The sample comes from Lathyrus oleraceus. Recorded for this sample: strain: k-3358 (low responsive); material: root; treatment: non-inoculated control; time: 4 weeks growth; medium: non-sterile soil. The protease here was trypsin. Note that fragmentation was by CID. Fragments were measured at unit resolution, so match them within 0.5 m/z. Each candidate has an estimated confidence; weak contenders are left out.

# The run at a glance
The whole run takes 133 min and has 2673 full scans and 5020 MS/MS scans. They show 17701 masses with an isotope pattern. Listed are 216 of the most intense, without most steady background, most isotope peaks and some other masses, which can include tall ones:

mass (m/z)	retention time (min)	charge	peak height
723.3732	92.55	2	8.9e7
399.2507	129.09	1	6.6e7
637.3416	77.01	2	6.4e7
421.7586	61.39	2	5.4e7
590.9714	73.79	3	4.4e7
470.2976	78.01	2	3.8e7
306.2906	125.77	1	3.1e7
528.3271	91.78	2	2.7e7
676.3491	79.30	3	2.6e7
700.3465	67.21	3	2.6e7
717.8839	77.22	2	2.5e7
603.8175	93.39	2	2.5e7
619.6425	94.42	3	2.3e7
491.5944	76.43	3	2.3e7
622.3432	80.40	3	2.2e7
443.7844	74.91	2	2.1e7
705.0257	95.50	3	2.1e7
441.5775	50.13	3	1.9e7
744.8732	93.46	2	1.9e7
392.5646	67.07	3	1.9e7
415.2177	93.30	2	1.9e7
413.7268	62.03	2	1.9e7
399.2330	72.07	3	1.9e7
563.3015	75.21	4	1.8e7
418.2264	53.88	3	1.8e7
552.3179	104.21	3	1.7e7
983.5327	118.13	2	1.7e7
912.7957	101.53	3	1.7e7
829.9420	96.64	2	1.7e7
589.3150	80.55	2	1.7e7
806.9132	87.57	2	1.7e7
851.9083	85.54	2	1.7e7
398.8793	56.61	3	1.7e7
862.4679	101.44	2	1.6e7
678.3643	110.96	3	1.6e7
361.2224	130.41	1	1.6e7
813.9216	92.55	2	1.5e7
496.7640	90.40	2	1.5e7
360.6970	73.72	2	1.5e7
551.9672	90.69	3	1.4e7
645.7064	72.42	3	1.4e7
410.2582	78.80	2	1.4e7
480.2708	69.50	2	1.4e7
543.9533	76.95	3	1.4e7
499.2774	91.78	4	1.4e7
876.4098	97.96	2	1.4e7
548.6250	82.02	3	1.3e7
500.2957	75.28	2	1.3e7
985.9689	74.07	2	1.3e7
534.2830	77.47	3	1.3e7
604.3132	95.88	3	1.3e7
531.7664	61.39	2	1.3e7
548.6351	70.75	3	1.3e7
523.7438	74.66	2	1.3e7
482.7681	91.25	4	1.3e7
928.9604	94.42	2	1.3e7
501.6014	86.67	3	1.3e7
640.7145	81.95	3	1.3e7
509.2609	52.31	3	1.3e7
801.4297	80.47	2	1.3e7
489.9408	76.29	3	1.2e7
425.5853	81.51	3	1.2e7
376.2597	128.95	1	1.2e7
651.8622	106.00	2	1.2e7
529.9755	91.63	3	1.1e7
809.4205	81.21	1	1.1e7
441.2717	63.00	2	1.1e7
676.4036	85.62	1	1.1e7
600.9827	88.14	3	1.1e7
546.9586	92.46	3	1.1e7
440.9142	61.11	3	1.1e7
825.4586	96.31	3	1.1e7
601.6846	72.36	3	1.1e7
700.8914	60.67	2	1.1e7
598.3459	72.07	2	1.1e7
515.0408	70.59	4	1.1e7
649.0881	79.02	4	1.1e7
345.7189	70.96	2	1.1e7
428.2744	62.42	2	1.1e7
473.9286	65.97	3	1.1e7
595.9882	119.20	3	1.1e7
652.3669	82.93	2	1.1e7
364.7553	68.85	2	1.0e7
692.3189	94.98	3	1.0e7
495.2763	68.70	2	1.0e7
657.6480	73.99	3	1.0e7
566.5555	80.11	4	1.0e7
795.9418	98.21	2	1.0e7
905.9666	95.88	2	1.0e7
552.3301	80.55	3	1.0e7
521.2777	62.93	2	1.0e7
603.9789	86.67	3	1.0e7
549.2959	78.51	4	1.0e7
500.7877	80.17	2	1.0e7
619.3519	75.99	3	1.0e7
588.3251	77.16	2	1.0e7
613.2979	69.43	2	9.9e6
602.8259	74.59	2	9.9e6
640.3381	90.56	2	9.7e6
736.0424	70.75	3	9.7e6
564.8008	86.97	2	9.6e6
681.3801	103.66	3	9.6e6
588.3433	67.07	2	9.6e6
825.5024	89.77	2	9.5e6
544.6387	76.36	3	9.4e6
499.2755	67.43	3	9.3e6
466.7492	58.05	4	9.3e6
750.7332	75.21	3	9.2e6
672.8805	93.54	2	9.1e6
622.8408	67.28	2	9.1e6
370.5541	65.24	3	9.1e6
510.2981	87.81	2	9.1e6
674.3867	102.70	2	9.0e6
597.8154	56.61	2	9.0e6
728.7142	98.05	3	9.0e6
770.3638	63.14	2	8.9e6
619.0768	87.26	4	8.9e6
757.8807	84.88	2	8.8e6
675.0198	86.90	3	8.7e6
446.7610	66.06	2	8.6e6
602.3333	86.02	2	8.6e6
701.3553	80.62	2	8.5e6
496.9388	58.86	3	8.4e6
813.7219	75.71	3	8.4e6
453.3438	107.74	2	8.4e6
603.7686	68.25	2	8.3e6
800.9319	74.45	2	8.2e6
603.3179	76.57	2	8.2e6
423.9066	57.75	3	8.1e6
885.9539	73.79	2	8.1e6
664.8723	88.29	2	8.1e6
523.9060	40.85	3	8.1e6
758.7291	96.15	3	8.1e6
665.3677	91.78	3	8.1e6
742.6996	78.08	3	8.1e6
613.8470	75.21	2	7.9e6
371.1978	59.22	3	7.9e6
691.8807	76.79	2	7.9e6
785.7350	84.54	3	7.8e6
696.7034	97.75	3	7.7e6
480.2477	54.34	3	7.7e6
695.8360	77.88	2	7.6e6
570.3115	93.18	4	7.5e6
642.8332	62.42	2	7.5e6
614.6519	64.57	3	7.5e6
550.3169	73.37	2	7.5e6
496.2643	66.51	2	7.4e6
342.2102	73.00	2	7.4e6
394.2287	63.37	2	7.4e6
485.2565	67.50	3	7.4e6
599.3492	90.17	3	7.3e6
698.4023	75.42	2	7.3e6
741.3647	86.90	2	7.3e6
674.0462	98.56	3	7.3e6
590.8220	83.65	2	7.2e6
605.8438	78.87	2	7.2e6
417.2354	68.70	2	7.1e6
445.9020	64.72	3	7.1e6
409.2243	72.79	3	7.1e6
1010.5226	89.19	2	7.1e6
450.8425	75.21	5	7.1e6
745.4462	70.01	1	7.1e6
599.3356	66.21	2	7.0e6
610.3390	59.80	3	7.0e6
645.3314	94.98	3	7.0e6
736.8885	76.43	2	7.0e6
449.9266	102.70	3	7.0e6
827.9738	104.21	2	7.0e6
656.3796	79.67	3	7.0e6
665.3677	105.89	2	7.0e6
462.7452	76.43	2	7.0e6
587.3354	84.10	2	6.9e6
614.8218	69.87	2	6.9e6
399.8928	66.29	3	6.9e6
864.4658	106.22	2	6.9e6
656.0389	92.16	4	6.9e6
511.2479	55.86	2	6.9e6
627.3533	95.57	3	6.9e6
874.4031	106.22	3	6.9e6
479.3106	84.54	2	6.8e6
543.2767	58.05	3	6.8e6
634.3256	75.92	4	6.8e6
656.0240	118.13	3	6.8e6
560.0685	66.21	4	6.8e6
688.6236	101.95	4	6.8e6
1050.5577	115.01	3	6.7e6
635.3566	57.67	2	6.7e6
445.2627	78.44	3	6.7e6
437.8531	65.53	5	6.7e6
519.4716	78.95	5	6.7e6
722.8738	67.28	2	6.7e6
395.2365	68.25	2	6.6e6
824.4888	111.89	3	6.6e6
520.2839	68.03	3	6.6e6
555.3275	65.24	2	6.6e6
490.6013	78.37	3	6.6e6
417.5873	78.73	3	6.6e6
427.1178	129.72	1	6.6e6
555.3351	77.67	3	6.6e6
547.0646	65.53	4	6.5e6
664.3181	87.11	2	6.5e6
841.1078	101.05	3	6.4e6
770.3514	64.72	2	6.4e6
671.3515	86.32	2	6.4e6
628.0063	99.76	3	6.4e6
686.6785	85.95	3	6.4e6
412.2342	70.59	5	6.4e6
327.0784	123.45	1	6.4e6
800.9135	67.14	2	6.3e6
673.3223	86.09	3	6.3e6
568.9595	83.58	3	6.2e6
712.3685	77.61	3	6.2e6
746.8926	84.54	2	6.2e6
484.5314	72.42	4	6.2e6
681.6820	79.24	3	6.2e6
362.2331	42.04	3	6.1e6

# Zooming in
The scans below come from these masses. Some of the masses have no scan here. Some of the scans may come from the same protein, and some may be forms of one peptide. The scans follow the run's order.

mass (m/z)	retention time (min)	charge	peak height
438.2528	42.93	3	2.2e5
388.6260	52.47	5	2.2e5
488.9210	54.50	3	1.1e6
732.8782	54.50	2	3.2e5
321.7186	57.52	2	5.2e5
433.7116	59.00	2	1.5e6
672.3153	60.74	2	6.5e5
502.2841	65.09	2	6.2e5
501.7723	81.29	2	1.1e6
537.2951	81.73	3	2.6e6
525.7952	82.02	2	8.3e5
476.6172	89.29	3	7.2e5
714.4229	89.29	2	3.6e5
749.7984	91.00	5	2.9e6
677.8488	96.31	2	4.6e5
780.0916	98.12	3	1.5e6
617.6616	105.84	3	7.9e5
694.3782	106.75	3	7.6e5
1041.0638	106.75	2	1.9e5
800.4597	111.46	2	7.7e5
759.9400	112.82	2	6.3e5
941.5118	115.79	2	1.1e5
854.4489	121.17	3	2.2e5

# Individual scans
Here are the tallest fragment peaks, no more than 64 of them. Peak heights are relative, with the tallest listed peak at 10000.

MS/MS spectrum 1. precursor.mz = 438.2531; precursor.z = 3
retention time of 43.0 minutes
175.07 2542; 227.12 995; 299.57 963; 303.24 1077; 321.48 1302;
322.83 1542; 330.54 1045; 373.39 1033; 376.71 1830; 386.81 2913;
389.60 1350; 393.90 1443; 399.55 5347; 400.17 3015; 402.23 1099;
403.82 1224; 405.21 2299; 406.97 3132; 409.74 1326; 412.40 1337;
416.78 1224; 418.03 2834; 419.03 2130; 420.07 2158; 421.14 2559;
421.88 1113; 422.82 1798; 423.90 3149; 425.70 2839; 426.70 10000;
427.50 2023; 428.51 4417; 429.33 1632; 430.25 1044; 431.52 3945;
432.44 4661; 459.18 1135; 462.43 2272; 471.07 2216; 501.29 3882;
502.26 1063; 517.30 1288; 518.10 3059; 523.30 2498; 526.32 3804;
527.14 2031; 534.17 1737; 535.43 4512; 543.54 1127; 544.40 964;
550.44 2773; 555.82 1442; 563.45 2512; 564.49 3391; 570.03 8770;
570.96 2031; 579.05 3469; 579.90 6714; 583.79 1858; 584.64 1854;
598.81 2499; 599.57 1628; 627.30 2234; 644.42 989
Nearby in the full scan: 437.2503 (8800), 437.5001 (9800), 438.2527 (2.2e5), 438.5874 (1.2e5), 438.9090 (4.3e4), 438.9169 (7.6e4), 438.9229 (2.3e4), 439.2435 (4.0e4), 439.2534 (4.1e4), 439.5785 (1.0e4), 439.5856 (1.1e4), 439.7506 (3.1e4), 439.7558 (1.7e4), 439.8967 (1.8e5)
Best match: SREQPATVLRR
How sure: 99%
From: Isocitrate lyase (KIW84_036285, A0A9D4Y472)
Marked peaks: y1 +R 175.07 | y4 +VLR 543.54 | y5 +T 644.42 | y5++ 322.83 | y7++ +PA 406.97 | y8++ +Q 471.07 | y9++ +E 535.43 | b4 501.29 | b10++ 570.03 | precursor-H2O+++ 432.44 | b4 isotope 502.26

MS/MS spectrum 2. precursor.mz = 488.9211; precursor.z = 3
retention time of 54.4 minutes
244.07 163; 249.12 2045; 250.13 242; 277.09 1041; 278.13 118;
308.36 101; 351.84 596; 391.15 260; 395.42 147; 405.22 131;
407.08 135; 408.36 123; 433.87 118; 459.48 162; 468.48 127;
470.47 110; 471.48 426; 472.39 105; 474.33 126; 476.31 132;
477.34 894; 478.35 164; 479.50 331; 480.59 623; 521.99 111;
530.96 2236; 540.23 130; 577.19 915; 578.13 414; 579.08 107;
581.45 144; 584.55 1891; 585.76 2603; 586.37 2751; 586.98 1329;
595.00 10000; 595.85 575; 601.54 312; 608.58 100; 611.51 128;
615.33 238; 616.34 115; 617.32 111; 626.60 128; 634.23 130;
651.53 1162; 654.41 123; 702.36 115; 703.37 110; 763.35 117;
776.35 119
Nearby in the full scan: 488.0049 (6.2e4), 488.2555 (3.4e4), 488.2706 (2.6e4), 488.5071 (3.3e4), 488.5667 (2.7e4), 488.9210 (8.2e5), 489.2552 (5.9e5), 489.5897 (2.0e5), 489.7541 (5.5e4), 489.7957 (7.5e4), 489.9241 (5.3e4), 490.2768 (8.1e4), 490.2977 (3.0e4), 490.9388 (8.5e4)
Best match: YLQTQESGWKPK
How sure: 99%
From: Calnexin homolog (KIW84_051818, A0A9D4WNC7)
Marked peaks: y5 615.33 | y6++ +S 351.84 | y8++ +QE 480.59 | y9++ +T 530.96 | y10++ +Q 595.00 | y11++ +L 651.53 | b2 +YL 277.09 | y10-H2O++ 585.76 | a2 249.12 | y5 isotope 616.34

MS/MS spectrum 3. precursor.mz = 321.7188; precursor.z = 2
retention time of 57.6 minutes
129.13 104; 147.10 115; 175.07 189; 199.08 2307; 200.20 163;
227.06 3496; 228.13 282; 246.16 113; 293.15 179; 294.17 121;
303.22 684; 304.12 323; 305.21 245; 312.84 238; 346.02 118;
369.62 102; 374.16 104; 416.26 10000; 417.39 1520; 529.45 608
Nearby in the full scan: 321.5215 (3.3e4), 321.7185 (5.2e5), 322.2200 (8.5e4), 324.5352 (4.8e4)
Best match: no confident match

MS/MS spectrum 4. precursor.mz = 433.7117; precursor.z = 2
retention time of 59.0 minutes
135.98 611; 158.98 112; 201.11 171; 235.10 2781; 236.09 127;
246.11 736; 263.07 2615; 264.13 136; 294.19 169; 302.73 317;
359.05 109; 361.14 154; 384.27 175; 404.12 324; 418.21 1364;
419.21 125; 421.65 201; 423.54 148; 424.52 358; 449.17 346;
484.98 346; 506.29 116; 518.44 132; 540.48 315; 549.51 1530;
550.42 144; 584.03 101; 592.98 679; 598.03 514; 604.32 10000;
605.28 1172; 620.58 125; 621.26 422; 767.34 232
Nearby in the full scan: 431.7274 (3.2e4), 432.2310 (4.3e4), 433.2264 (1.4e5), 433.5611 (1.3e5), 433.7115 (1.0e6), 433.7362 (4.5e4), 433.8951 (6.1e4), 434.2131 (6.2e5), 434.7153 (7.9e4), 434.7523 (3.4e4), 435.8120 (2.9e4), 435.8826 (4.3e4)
Best match: VYWGDAR
How sure: 99%
From: UspA domain-containing protein (KIW84_075698, A0A9D4VW12)
Marked peaks: y2 +AR 246.11 | y3 +D 361.14 | y4 +G 418.21 | y5 +W 604.32 | y5++ 302.73 | y6 +Y 767.34 | b2 +VY 263.07 | b3 +W 449.17 | b5 +GD 621.26 | a2 235.10 | imm(Y) 135.98 | y4 isotope 419.21 | y5 isotope 605.28

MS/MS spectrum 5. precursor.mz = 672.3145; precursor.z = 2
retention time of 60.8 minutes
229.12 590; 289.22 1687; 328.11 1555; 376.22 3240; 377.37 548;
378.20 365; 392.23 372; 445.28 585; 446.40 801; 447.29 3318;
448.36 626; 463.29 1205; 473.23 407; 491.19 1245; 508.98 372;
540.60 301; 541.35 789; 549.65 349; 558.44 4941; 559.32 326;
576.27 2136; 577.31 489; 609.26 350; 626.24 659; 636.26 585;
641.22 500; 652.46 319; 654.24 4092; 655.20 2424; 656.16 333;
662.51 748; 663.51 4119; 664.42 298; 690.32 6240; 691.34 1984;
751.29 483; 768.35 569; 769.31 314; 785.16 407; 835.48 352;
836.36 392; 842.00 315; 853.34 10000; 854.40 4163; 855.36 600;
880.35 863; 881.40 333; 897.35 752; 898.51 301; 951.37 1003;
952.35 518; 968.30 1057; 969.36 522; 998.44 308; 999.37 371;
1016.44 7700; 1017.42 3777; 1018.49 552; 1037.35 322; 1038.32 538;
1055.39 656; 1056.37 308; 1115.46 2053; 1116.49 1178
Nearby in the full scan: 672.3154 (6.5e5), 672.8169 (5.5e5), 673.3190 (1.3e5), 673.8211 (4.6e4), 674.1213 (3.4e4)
Best match: IDVYYNEASGGR
How sure: 99%
From: Tubulin beta-1 chain (TUBB1, P29500)
Marked peaks: y3 +GGR 289.22 | y4 +S 376.22 | y5 +A 447.29 | y6 +E 576.27 | y7 +N 690.32 | y8 +Y 853.34 | y9 +Y 1016.44 | y10 +V 1115.46 | y10++ 558.44 | b2 +ID 229.12 | b3 +V 328.11 | b4 +Y 491.19 | b5 +Y 654.24 | b6 +N 768.35 | b7 +E 897.35 | b8 +A 968.30 | b9 +S 1055.39 | y8-NH3 836.36 | y9-H2O 998.44 | y9-NH3 999.37 | b4-H2O 473.23 | b5-H2O 636.26 | b6-NH3 751.29 | b7-NH3 880.35 | b8-NH3 951.37 | b9-H2O 1037.35 | b9-NH3 1038.32 | a4 463.29 | a5 626.24 | precursor-H2O++ 663.51 | y4 isotope 377.37 | y5 isotope 448.36 | y6 isotope 577.31 | y7 isotope 691.34 | b6 isotope 769.31 | y8 isotope 854.40 | b7-NH3 isotope 881.40 | b7 isotope 898.51 | b8-NH3 isotope 952.35 | b8 isotope 969.36 | y9 isotope 1017.42 | b9 isotope 1056.37 | y10 isotope 1116.49

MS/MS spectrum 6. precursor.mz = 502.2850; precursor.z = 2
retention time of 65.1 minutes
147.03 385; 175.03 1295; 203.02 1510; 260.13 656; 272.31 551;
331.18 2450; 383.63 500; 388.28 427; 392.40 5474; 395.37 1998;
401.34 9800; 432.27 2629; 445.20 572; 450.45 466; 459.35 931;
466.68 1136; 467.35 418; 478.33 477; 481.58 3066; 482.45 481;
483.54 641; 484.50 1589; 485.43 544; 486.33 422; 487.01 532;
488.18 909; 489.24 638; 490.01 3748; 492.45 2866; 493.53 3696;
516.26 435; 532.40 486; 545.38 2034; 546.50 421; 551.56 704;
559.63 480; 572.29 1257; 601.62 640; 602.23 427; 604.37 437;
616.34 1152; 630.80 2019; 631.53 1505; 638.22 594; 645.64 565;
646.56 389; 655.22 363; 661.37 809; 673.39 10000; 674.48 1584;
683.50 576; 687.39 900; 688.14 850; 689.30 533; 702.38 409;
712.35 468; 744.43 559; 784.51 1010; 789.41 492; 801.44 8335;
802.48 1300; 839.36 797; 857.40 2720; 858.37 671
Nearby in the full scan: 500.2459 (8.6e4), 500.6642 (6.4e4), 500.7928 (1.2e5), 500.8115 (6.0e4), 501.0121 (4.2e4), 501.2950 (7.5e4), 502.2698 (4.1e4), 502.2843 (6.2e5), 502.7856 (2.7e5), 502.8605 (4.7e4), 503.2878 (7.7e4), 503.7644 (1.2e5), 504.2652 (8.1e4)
Best match: AMQGALTAIK
How sure: 99%
From: Isocitrate lyase (KIW84_036285, A0A9D4Y472)
Marked peaks: y1 +K 147.03 | y2 +I 260.13 | y4 +TA 432.27 | y5 +L 545.38 | y6 +A 616.34 | y7 +G 673.39 | y8 +Q 801.44 | y8++ 401.34 | y9++ +M 466.68 | b2 +AM 203.02 | b4 +QG 388.28 | b6 +AL 572.29 | b8 +TA 744.43 | b9 +I 857.40 | y8-NH3 784.51 | y8-H2O++ 392.40 | b7-H2O 655.22 | b9-H2O 839.36 | a2 175.03 | y3 or b3 331.18 | precursor-H2O++ 493.53 | y5 isotope 546.50 | y7 isotope 674.48 | y8 isotope 802.48 | b9 isotope 858.37

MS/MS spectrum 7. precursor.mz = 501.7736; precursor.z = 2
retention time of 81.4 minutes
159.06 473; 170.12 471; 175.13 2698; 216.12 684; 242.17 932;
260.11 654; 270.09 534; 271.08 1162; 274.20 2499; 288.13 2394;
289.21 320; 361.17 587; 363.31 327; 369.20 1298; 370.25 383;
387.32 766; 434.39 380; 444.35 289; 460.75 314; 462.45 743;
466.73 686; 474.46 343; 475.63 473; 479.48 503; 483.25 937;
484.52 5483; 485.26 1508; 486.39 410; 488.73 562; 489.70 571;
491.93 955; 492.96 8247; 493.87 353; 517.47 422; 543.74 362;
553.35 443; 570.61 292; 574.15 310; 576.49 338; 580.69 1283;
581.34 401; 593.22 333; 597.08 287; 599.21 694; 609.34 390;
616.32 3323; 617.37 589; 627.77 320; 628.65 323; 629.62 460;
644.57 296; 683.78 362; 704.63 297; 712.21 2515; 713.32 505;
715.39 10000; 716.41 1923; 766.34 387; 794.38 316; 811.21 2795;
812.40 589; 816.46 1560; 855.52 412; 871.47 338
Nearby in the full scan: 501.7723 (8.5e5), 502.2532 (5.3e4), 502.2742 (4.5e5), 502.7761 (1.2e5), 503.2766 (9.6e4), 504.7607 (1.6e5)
Best match: WTVDNLVR
How sure: 90%
From: UspA domain-containing protein (KIW84_075698, A0A9D4VW12)
Marked peaks: y1 +R 175.13 | y2 +V 274.20 | y3 +L 387.32 | y5 +DN 616.32 | y6 +V 715.39 | y7 +T 816.46 | b2 +WT 288.13 | b2-H2O 270.09 | b2-NH3 271.08 | b3-H2O 369.20 | b5-NH3 599.21 | a2 260.11 | precursor-H2O++ 492.96 | y5 isotope 617.37 | y6 isotope 716.41

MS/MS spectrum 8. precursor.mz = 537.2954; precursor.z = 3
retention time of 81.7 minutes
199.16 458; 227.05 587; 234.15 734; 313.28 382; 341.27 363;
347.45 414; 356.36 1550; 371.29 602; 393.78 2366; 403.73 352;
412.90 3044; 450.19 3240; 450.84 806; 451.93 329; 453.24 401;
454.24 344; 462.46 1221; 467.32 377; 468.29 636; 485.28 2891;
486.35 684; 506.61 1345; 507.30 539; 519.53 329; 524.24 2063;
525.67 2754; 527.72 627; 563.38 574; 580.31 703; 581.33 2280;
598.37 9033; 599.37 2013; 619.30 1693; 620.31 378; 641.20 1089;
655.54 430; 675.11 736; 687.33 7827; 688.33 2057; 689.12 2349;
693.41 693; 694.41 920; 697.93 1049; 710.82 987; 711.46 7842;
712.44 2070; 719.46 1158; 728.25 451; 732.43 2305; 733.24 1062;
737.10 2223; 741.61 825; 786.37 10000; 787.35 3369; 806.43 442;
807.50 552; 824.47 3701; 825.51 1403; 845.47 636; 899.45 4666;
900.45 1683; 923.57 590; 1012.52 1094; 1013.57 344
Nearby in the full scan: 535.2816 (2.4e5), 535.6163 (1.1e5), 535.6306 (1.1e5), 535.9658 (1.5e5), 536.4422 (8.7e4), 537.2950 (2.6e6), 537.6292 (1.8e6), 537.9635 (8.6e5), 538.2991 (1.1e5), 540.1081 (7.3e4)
Best match: HGDTLYVILINHSK
How sure: 99%
From: UspA domain-containing protein (KIW84_075698, A0A9D4VW12)
Marked peaks: y2 +SK 234.15 | y3 +H 371.29 | y4 +N 485.28 | y5 +I 598.37 | y6 +L 711.46 | y6++ 356.36 | y7 +I 824.47 | y7++ 412.90 | y8 +V 923.57 | y8++ 462.46 | y13++ 737.10 | b5 524.24 | b6 +Y 687.33 | b7 +V 786.37 | b7++ 393.78 | b8 +I 899.45 | b8++ 450.19 | b9 +L 1012.52 | b9++ 506.61 | b10++ +I 563.38 | b12++ +NH 689.12 | b13++ +S 732.43 | y4-NH3 468.29 | y5-H2O 580.31 | y5-NH3 581.33 | y6-H2O 693.41 | y6-NH3 694.41 | y7-NH3 807.50 | y7-H2O++ 403.73 | y4 isotope 486.35 | y5 isotope 599.37 | b6 isotope 688.33 | y6 isotope 712.44 | b7 isotope 787.35 | y7 isotope 825.51 | b8 isotope 900.45 | b9 isotope 1013.57

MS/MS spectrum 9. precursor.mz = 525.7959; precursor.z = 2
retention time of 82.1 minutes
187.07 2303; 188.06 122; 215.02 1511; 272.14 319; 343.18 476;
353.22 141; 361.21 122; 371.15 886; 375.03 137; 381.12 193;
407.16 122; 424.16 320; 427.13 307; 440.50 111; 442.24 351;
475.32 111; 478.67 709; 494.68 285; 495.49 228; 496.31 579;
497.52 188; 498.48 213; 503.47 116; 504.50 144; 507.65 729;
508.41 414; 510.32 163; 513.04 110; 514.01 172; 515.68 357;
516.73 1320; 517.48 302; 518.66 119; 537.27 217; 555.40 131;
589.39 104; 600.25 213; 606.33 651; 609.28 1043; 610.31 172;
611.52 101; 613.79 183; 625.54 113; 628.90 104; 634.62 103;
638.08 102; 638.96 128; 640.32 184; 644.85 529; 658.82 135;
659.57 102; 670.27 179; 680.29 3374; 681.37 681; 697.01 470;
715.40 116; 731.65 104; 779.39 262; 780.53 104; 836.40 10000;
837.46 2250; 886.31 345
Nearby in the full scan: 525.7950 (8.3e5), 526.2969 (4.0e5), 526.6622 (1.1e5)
Best match: TIGVALDFSK
How sure: 99%
From: a variant or close relative of UspA domain-containing protein (KIW84_075698, A0A9D4VW12)
Marked peaks: y4 496.31 | y5 +L 609.28 | y6 +A 680.29 | y7 +V 779.39 | y8 +G 836.40 | b2 +TI 215.02 | b3 +G 272.14 | b4 +V 371.15 | b5 +A 442.24 | b5-H2O 424.16 | b6-H2O 537.27 | a2 187.07 | a4 343.18 | precursor-H2O++ 516.73 | y5 isotope 610.31 | y6 isotope 681.37 | y7 isotope 780.53 | y8 isotope 837.46

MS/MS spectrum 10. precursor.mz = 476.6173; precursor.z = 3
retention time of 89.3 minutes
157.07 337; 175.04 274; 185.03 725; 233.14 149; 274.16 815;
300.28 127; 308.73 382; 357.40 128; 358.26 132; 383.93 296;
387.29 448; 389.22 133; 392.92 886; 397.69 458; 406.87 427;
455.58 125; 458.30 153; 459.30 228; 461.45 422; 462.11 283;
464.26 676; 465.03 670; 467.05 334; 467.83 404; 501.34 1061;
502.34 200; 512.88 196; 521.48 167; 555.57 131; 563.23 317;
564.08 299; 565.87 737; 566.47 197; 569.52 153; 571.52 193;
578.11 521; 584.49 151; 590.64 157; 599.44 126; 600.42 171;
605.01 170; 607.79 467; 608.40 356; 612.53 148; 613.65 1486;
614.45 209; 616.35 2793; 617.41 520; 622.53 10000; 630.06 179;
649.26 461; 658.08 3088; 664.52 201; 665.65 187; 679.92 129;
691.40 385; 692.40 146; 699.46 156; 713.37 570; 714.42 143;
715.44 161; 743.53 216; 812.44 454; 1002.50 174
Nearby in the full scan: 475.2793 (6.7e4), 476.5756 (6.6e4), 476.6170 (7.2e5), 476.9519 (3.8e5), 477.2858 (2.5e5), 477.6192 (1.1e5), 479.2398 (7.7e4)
Against scan 7, this peptide measures about 425.30 Da heavier. The peaks in common include scan 7's y1, y2, y3 and y5. Moved by the same mass: that scan's b2 to 713.37 (b6 here).
Best match: IALKWTVDNLVR
How sure: 99%
From: UspA domain-containing protein (KIW84_075698, A0A9D4VW12)
Marked peaks: y1 +R 175.04 | y2 +V 274.16 | y3 +L 387.29 | y4 +N 501.34 | y5 +D 616.35 | y5++ 308.73 | y8 +WTV 1002.50 | y9++ +K 565.87 | y10++ +L 622.53 | y11++ +A 658.08 | b2 +IA 185.03 | b6 713.37 | b7 +V 812.44 | b7++ 406.87 | b8++ +D 464.26 | b7-H2O++ 397.69 | y10-H2O++ or y10-NH3++ 613.65 | y4 isotope 502.34 | y5 isotope 617.41 | b6 isotope 714.42

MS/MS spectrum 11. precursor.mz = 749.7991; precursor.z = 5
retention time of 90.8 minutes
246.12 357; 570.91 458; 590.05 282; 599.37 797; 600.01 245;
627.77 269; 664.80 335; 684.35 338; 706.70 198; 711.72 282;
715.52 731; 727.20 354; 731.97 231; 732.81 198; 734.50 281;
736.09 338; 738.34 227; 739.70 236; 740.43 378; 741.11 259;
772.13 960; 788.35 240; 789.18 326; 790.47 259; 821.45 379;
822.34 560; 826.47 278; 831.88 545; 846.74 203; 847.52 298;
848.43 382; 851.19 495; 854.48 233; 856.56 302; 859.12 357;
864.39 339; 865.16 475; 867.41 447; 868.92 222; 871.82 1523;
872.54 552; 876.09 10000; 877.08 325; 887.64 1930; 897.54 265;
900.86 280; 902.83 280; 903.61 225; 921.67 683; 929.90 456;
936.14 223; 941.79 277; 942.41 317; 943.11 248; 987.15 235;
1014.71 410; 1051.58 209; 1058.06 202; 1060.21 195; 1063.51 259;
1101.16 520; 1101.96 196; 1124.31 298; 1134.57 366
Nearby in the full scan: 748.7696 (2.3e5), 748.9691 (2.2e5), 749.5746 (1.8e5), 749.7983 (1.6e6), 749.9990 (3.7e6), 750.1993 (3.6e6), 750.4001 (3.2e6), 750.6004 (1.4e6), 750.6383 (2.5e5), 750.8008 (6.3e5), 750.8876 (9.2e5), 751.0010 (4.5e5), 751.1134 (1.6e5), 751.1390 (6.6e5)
Best match: no peptide assigned

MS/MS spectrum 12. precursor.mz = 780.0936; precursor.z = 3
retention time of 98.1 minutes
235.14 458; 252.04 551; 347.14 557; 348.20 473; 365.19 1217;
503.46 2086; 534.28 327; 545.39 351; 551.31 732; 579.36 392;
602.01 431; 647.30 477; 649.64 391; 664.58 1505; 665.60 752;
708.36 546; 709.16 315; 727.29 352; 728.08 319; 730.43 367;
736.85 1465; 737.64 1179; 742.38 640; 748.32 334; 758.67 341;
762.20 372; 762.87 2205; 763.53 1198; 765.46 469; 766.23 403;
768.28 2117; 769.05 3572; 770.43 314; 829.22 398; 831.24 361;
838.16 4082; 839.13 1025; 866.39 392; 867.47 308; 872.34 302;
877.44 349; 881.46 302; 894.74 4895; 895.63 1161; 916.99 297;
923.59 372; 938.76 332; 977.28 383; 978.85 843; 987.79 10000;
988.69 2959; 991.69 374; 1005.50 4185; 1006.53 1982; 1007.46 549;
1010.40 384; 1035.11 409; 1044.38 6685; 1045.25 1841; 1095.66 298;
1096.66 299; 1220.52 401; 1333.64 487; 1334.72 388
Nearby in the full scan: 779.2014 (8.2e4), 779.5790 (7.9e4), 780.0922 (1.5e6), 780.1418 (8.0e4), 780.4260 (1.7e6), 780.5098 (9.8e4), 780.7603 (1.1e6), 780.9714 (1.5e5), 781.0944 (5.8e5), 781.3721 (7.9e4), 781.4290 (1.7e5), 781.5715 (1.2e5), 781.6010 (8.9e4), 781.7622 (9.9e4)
Best match: NHLWLTTGSPLIPLSEFREK
How sure: 99%
From: UspA domain-containing protein (KIW84_075698, A0A9D4VW12)
Marked peaks: y4 579.36 | y8 1005.50 | y8++ 503.46 | y13++ 736.85 | y15++ +TT 838.16 | y16++ +L 894.74 | y17++ +W 987.79 | y18++ +L 1044.38 | b2 +NH 252.04 | b3 +L 365.19 | b4 +W 551.31 | b6 +LT 765.46 | b7 +T 866.39 | b8 +G 923.59 | b9 +S 1010.40 | b11 +PL 1220.52 | b12 +I 1333.64 | b19++ 1096.66 | y18-H2O++ 1035.11 | b2-NH3 235.14 | b3-H2O 347.14 | b4-NH3 534.28 | b5-NH3 647.30 | b14-H2O++ 763.53 | y11++ or b5 664.58 | y17-H2O++ or y17-NH3++ 978.85 | y8 isotope 1006.53 | b12 isotope 1334.72

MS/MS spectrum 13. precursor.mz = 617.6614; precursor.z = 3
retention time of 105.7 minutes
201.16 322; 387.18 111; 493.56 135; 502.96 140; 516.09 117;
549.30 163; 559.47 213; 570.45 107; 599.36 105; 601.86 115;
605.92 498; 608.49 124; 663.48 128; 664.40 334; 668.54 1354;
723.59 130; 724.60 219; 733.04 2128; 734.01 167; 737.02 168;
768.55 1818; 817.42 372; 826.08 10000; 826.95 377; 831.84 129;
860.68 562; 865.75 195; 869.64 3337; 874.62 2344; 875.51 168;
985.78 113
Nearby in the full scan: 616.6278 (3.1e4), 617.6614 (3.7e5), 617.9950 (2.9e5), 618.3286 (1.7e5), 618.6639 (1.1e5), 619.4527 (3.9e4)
Best match: LSDAESMIVLKDFLNR
How sure: 99%
From: NADH dehydrogenase [ubiquinone] iron-sulfur protein 1, mitochondrial (KIW84_053522, A0A9D4WSZ6)
Marked peaks: y5 664.40 | y9++ 559.47 | y11++ +SM 668.54 | y12++ +E 733.04 | y13++ +A 768.55 | y14++ +D 826.08 | y15++ +S 869.64 | b2 +LS 201.16 | y15-H2O++ 860.68

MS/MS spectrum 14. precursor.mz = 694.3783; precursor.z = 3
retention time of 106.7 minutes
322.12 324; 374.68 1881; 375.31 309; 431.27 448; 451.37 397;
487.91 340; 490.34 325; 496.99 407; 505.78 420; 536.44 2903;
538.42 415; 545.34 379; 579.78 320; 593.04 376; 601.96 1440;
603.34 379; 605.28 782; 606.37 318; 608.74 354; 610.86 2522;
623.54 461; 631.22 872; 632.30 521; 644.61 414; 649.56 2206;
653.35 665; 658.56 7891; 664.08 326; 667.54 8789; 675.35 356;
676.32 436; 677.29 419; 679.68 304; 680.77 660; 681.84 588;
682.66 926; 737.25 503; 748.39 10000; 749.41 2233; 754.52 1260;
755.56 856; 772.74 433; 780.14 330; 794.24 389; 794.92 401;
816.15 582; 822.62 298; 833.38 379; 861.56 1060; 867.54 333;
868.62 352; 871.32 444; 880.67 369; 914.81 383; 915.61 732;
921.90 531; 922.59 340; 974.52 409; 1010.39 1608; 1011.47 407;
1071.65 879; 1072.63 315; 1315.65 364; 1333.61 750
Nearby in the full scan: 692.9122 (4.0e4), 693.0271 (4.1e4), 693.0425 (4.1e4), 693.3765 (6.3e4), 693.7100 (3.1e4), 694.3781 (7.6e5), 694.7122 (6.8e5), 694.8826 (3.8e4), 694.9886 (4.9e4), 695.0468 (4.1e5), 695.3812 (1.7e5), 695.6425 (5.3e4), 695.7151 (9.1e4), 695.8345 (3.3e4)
Compared with scan 12, this peptide measures about 257.15 Da lighter. Recurring here: that scan's b9 and b12. Moved by the same mass, divided by the ion's charge: that scan's y4 to 322.12 (y2 here), y8 to 748.39 (y6 here), y8++ to 374.68 (y6++ here), y18++ to 915.61 (y16++ here).
Best match: NHLWLTTGSPLIPLSEFR
How sure: 99%
From: UspA domain-containing protein (KIW84_075698, A0A9D4VW12)
Marked peaks: y2 +FR 322.12 | y3 +E 451.37 | y4 +S 538.42 | y6 +PL 748.39 | y6++ 374.68 | y7 +I 861.56 | y8 +L 974.52 | y9 +P 1071.65 | y9++ 536.44 | y10++ +S 579.78 | y16++ 915.61 | b9 1010.39 | b9++ 505.78 | b11++ +PL 610.86 | b12 +I 1333.61 | b12++ 667.54 | b15++ +PLS 816.15 | b16++ +E 880.67 | b11-H2O++ 601.96 | b12-H2O++ or y12++ 658.56 | y6 isotope 749.41 | b9 isotope 1011.47 | y9 isotope 1072.63

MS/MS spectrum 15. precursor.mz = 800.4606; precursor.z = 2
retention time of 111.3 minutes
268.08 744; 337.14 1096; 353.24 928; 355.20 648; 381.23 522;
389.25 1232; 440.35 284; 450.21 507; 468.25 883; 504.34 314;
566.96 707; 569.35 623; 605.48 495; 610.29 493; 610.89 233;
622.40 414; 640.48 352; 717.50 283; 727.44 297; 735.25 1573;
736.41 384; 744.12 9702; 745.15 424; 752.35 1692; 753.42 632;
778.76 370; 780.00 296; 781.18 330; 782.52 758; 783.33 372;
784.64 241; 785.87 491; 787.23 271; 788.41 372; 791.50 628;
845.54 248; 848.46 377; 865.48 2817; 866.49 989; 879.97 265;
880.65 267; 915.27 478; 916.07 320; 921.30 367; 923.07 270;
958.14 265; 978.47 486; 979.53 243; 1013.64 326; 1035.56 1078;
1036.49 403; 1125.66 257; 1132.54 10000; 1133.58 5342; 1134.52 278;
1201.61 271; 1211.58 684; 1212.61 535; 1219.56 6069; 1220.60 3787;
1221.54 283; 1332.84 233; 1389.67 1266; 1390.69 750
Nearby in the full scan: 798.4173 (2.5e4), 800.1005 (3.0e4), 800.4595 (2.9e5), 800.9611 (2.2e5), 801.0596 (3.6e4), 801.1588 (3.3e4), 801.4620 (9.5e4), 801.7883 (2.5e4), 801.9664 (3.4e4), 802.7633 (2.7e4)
Best match: IPGISPGIIFTDITR
How sure: 99%
From: Kunitz type trypsin inhibitor / Alpha-fucosidase (KIW84_013208, A0A9D5BJX2)
Marked peaks: y3 +ITR 389.25 | y4 +D 504.34 | y6 +FT 752.35 | y7 +I 865.48 | y8 +I 978.47 | y9 +G 1035.56 | y10 +P 1132.54 | y11 +S 1219.56 | y11++ 610.29 | y13 +GI 1389.67 | y14++ +P 744.12 | b3 +IPG 268.08 | b4 +I 381.23 | b5 +S 468.25 | b7 +PG 622.40 | b9 +II 848.46 | b12 +FTD 1211.58 | y11-H2O 1201.61 | b5-H2O 450.21 | b8-H2O 717.50 | a4 353.24 | y6-NH3 or b8 735.25 | precursor-H2O++ 791.50 | y6 isotope 753.42 | y7 isotope 866.49 | y8 isotope 979.53 | y9 isotope 1036.49 | y10 isotope 1133.58 | b12 isotope 1212.61 | y11 isotope 1220.60 | y13 isotope 1390.69

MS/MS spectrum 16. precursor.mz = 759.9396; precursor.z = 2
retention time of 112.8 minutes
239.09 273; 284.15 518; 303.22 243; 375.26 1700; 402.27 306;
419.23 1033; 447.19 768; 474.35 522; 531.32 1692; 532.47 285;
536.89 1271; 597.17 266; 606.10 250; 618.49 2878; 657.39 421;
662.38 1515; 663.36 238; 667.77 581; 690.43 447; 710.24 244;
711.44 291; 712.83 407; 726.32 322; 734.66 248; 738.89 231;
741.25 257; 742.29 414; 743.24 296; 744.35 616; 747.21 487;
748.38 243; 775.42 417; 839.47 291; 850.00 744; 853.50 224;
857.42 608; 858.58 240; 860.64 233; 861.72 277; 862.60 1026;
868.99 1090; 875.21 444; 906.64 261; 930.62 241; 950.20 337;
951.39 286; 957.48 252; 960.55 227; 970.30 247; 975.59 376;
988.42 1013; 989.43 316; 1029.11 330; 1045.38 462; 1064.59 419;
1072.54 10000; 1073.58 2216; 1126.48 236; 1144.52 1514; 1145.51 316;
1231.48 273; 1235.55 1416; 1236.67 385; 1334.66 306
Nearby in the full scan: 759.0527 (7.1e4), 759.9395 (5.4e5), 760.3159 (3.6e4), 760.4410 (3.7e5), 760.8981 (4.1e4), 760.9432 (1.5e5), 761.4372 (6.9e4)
Best match: LAVYPLSLMGVSIR
How sure: 99%
From: Isocitrate lyase (KIW84_036285, A0A9D4Y472)
Marked peaks: y3 +SIR 375.26 | y4 +V 474.35 | y5 +G 531.32 | y6 +M 662.38 | y7 +L 775.42 | y8 +S 862.60 | y9 +L 975.59 | y10 +P 1072.54 | y10++ 536.89 | y11 +Y 1235.55 | y11++ 618.49 | y12 +V 1334.66 | b3 +LAV 284.15 | b4 +Y 447.19 | b6 +PL 657.39 | b7 +S 744.35 | b8 +L 857.42 | b9 +M 988.42 | b10 +G 1045.38 | b11 +V 1144.52 | b12 +S 1231.48 | y9-H2O 957.48 | b7-H2O 726.32 | b8-H2O 839.47 | b11-H2O 1126.48 | a4 419.23 | y5 isotope 532.47 | y6 isotope 663.36 | b8 isotope 858.58 | b9 isotope 989.43 | y10 isotope 1073.58 | b11 isotope 1145.51 | y11 isotope 1236.67

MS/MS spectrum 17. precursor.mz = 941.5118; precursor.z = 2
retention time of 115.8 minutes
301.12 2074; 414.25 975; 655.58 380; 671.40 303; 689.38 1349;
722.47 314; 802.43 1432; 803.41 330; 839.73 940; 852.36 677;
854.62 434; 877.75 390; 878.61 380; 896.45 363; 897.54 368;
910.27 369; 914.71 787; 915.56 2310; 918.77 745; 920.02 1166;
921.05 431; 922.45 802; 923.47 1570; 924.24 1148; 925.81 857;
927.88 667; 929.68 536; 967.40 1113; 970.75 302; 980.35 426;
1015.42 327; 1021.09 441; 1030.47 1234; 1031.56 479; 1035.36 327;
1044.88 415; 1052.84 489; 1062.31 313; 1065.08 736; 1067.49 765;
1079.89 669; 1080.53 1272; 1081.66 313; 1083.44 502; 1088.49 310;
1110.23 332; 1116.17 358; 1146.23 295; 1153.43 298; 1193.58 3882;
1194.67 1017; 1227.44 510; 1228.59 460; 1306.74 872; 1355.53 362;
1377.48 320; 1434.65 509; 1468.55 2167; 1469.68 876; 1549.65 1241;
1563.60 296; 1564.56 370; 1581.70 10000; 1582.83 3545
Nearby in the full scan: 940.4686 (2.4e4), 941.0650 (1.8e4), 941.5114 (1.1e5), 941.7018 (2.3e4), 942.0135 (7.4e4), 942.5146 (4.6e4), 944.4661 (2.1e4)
Best match: GFKDQIYDIFQLLPGK
How sure: 99%
From: a variant or close relative of RNA helicase (KIW84_013648, Q8H1A5)
Marked peaks: y3 +PGK 301.12 | y4 +L 414.25 | y7 +FQL 802.43 | y8 +I 915.56 | y9 +D 1030.47 | y10 +Y 1193.58 | y11 +I 1306.74 | y12 +Q 1434.65 | y13 +D 1549.65 | b6 689.38 | b7 +Y 852.36 | b8 +D 967.40 | b9 +I 1080.53 | b10 +F 1227.44 | b11 +Q 1355.53 | b12 +L 1468.55 | b13 +L 1581.70 | y8-H2O 897.54 | b6-H2O 671.40 | y14++ or b14++ 839.73 | y7 isotope 803.41 | y9 isotope 1031.56 | b9 isotope 1081.66 | y10 isotope 1194.67 | b10 isotope 1228.59 | b12 isotope 1469.68 | b13 isotope 1582.83

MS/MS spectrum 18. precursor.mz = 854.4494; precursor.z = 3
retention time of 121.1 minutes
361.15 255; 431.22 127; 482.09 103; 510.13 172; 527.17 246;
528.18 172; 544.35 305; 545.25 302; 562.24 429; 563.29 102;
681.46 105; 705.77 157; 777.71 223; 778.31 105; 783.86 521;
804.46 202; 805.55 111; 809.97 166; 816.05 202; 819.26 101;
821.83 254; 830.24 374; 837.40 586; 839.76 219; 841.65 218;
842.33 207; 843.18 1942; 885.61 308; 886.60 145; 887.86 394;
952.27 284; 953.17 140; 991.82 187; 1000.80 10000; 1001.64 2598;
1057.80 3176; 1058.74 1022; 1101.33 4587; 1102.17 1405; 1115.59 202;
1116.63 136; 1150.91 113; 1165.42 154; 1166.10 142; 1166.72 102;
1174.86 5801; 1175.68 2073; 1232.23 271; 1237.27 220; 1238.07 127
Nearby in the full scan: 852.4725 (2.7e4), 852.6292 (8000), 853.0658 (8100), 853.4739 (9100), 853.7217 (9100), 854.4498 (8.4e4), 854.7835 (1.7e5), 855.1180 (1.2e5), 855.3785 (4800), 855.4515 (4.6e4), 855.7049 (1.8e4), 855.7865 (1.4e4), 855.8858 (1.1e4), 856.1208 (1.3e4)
Best match: VNFSNPEDAIEVFVDGFPVKIPK
How sure: 90%
From: NADH dehydrogenase [ubiquinone] iron-sulfur protein 1, mitochondrial (KIW84_053522, A0A9D4WSZ6)
Marked peaks: y8 885.61 | y16++ 887.86 | y17++ +E 952.27 | y19++ +NP 1057.80 | y20++ +S 1101.33 | y21++ +F 1174.86 | b3 +VNF 361.15 | b5 +SN 562.24 | y18++ or y9 1000.80 | b5 isotope 563.29 | y8 isotope 886.60

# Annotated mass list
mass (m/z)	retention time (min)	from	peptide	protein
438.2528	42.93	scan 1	SREQPATVLRR	Isocitrate lyase (A0A9D4Y472)
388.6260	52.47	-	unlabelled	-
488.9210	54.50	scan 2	YLQTQESGWKPK	Calnexin homolog (A0A9D4WNC7)
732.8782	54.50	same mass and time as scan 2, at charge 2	YLQTQESGWKPK	Calnexin homolog (A0A9D4WNC7)
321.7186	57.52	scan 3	unlabelled	-
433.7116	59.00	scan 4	VYWGDAR	UspA domain-containing protein (A0A9D4VW12)
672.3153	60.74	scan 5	IDVYYNEASGGR	TUBB1
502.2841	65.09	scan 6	AMQGALTAIK	Isocitrate lyase (A0A9D4Y472)
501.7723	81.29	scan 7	WTVDNLVR	UspA domain-containing protein (A0A9D4VW12)
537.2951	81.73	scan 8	HGDTLYVILINHSK	UspA domain-containing protein (A0A9D4VW12)
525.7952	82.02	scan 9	TIGVALDFSK	a variant or close relative of UspA domain-containing protein (A0A9D4VW12)
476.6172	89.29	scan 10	IALKWTVDNLVR	UspA domain-containing protein (A0A9D4VW12)
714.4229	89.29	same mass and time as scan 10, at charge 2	IALKWTVDNLVR	UspA domain-containing protein (A0A9D4VW12)
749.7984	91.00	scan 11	unlabelled	-
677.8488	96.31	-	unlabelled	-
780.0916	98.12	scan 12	NHLWLTTGSPLIPLSEFREK	UspA domain-containing protein (A0A9D4VW12)
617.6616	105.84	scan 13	LSDAESMIVLKDFLNR	NADH dehydrogenase [ubiquinone] iron-sulfur protein 1, mitochondrial (A0A9D4WSZ6)
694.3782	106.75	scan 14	NHLWLTTGSPLIPLSEFR	UspA domain-containing protein (A0A9D4VW12)
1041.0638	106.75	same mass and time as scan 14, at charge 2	NHLWLTTGSPLIPLSEFR	UspA domain-containing protein (A0A9D4VW12)
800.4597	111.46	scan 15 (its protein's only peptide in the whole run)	IPGISPGIIFTDITR	Kunitz type trypsin inhibitor / Alpha-fucosidase (A0A9D5BJX2) (rests on one peptide)
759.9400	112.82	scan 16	LAVYPLSLMGVSIR	Isocitrate lyase (A0A9D4Y472)
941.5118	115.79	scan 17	GFKDQIYDIFQLLPGK	a variant or close relative of RNA helicase (Q8H1A5)
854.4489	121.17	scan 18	VNFSNPEDAIEVFVDGFPVKIPK	NADH dehydrogenase [ubiquinone] iron-sulfur protein 1, mitochondrial (A0A9D4WSZ6)

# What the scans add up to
- Scans 1, 6 and 16: 3 peptides of Isocitrate lyase (KIW84_036285, A0A9D4Y472). These scans cover residues 9-19 and 242-265 of its 305 residues.
- Scans 4, 7, 8, 9, 10, 12 and 14: 7 peptides of UspA domain-containing protein (KIW84_075698, A0A9D4VW12) or of its close relatives.
- Scans 13 and 18: 2 peptides of NADH dehydrogenase [ubiquinone] iron-sulfur protein 1, mitochondrial (KIW84_053522, A0A9D4WSZ6). These scans cover residues 67-89 and 389-404 of its 747 residues.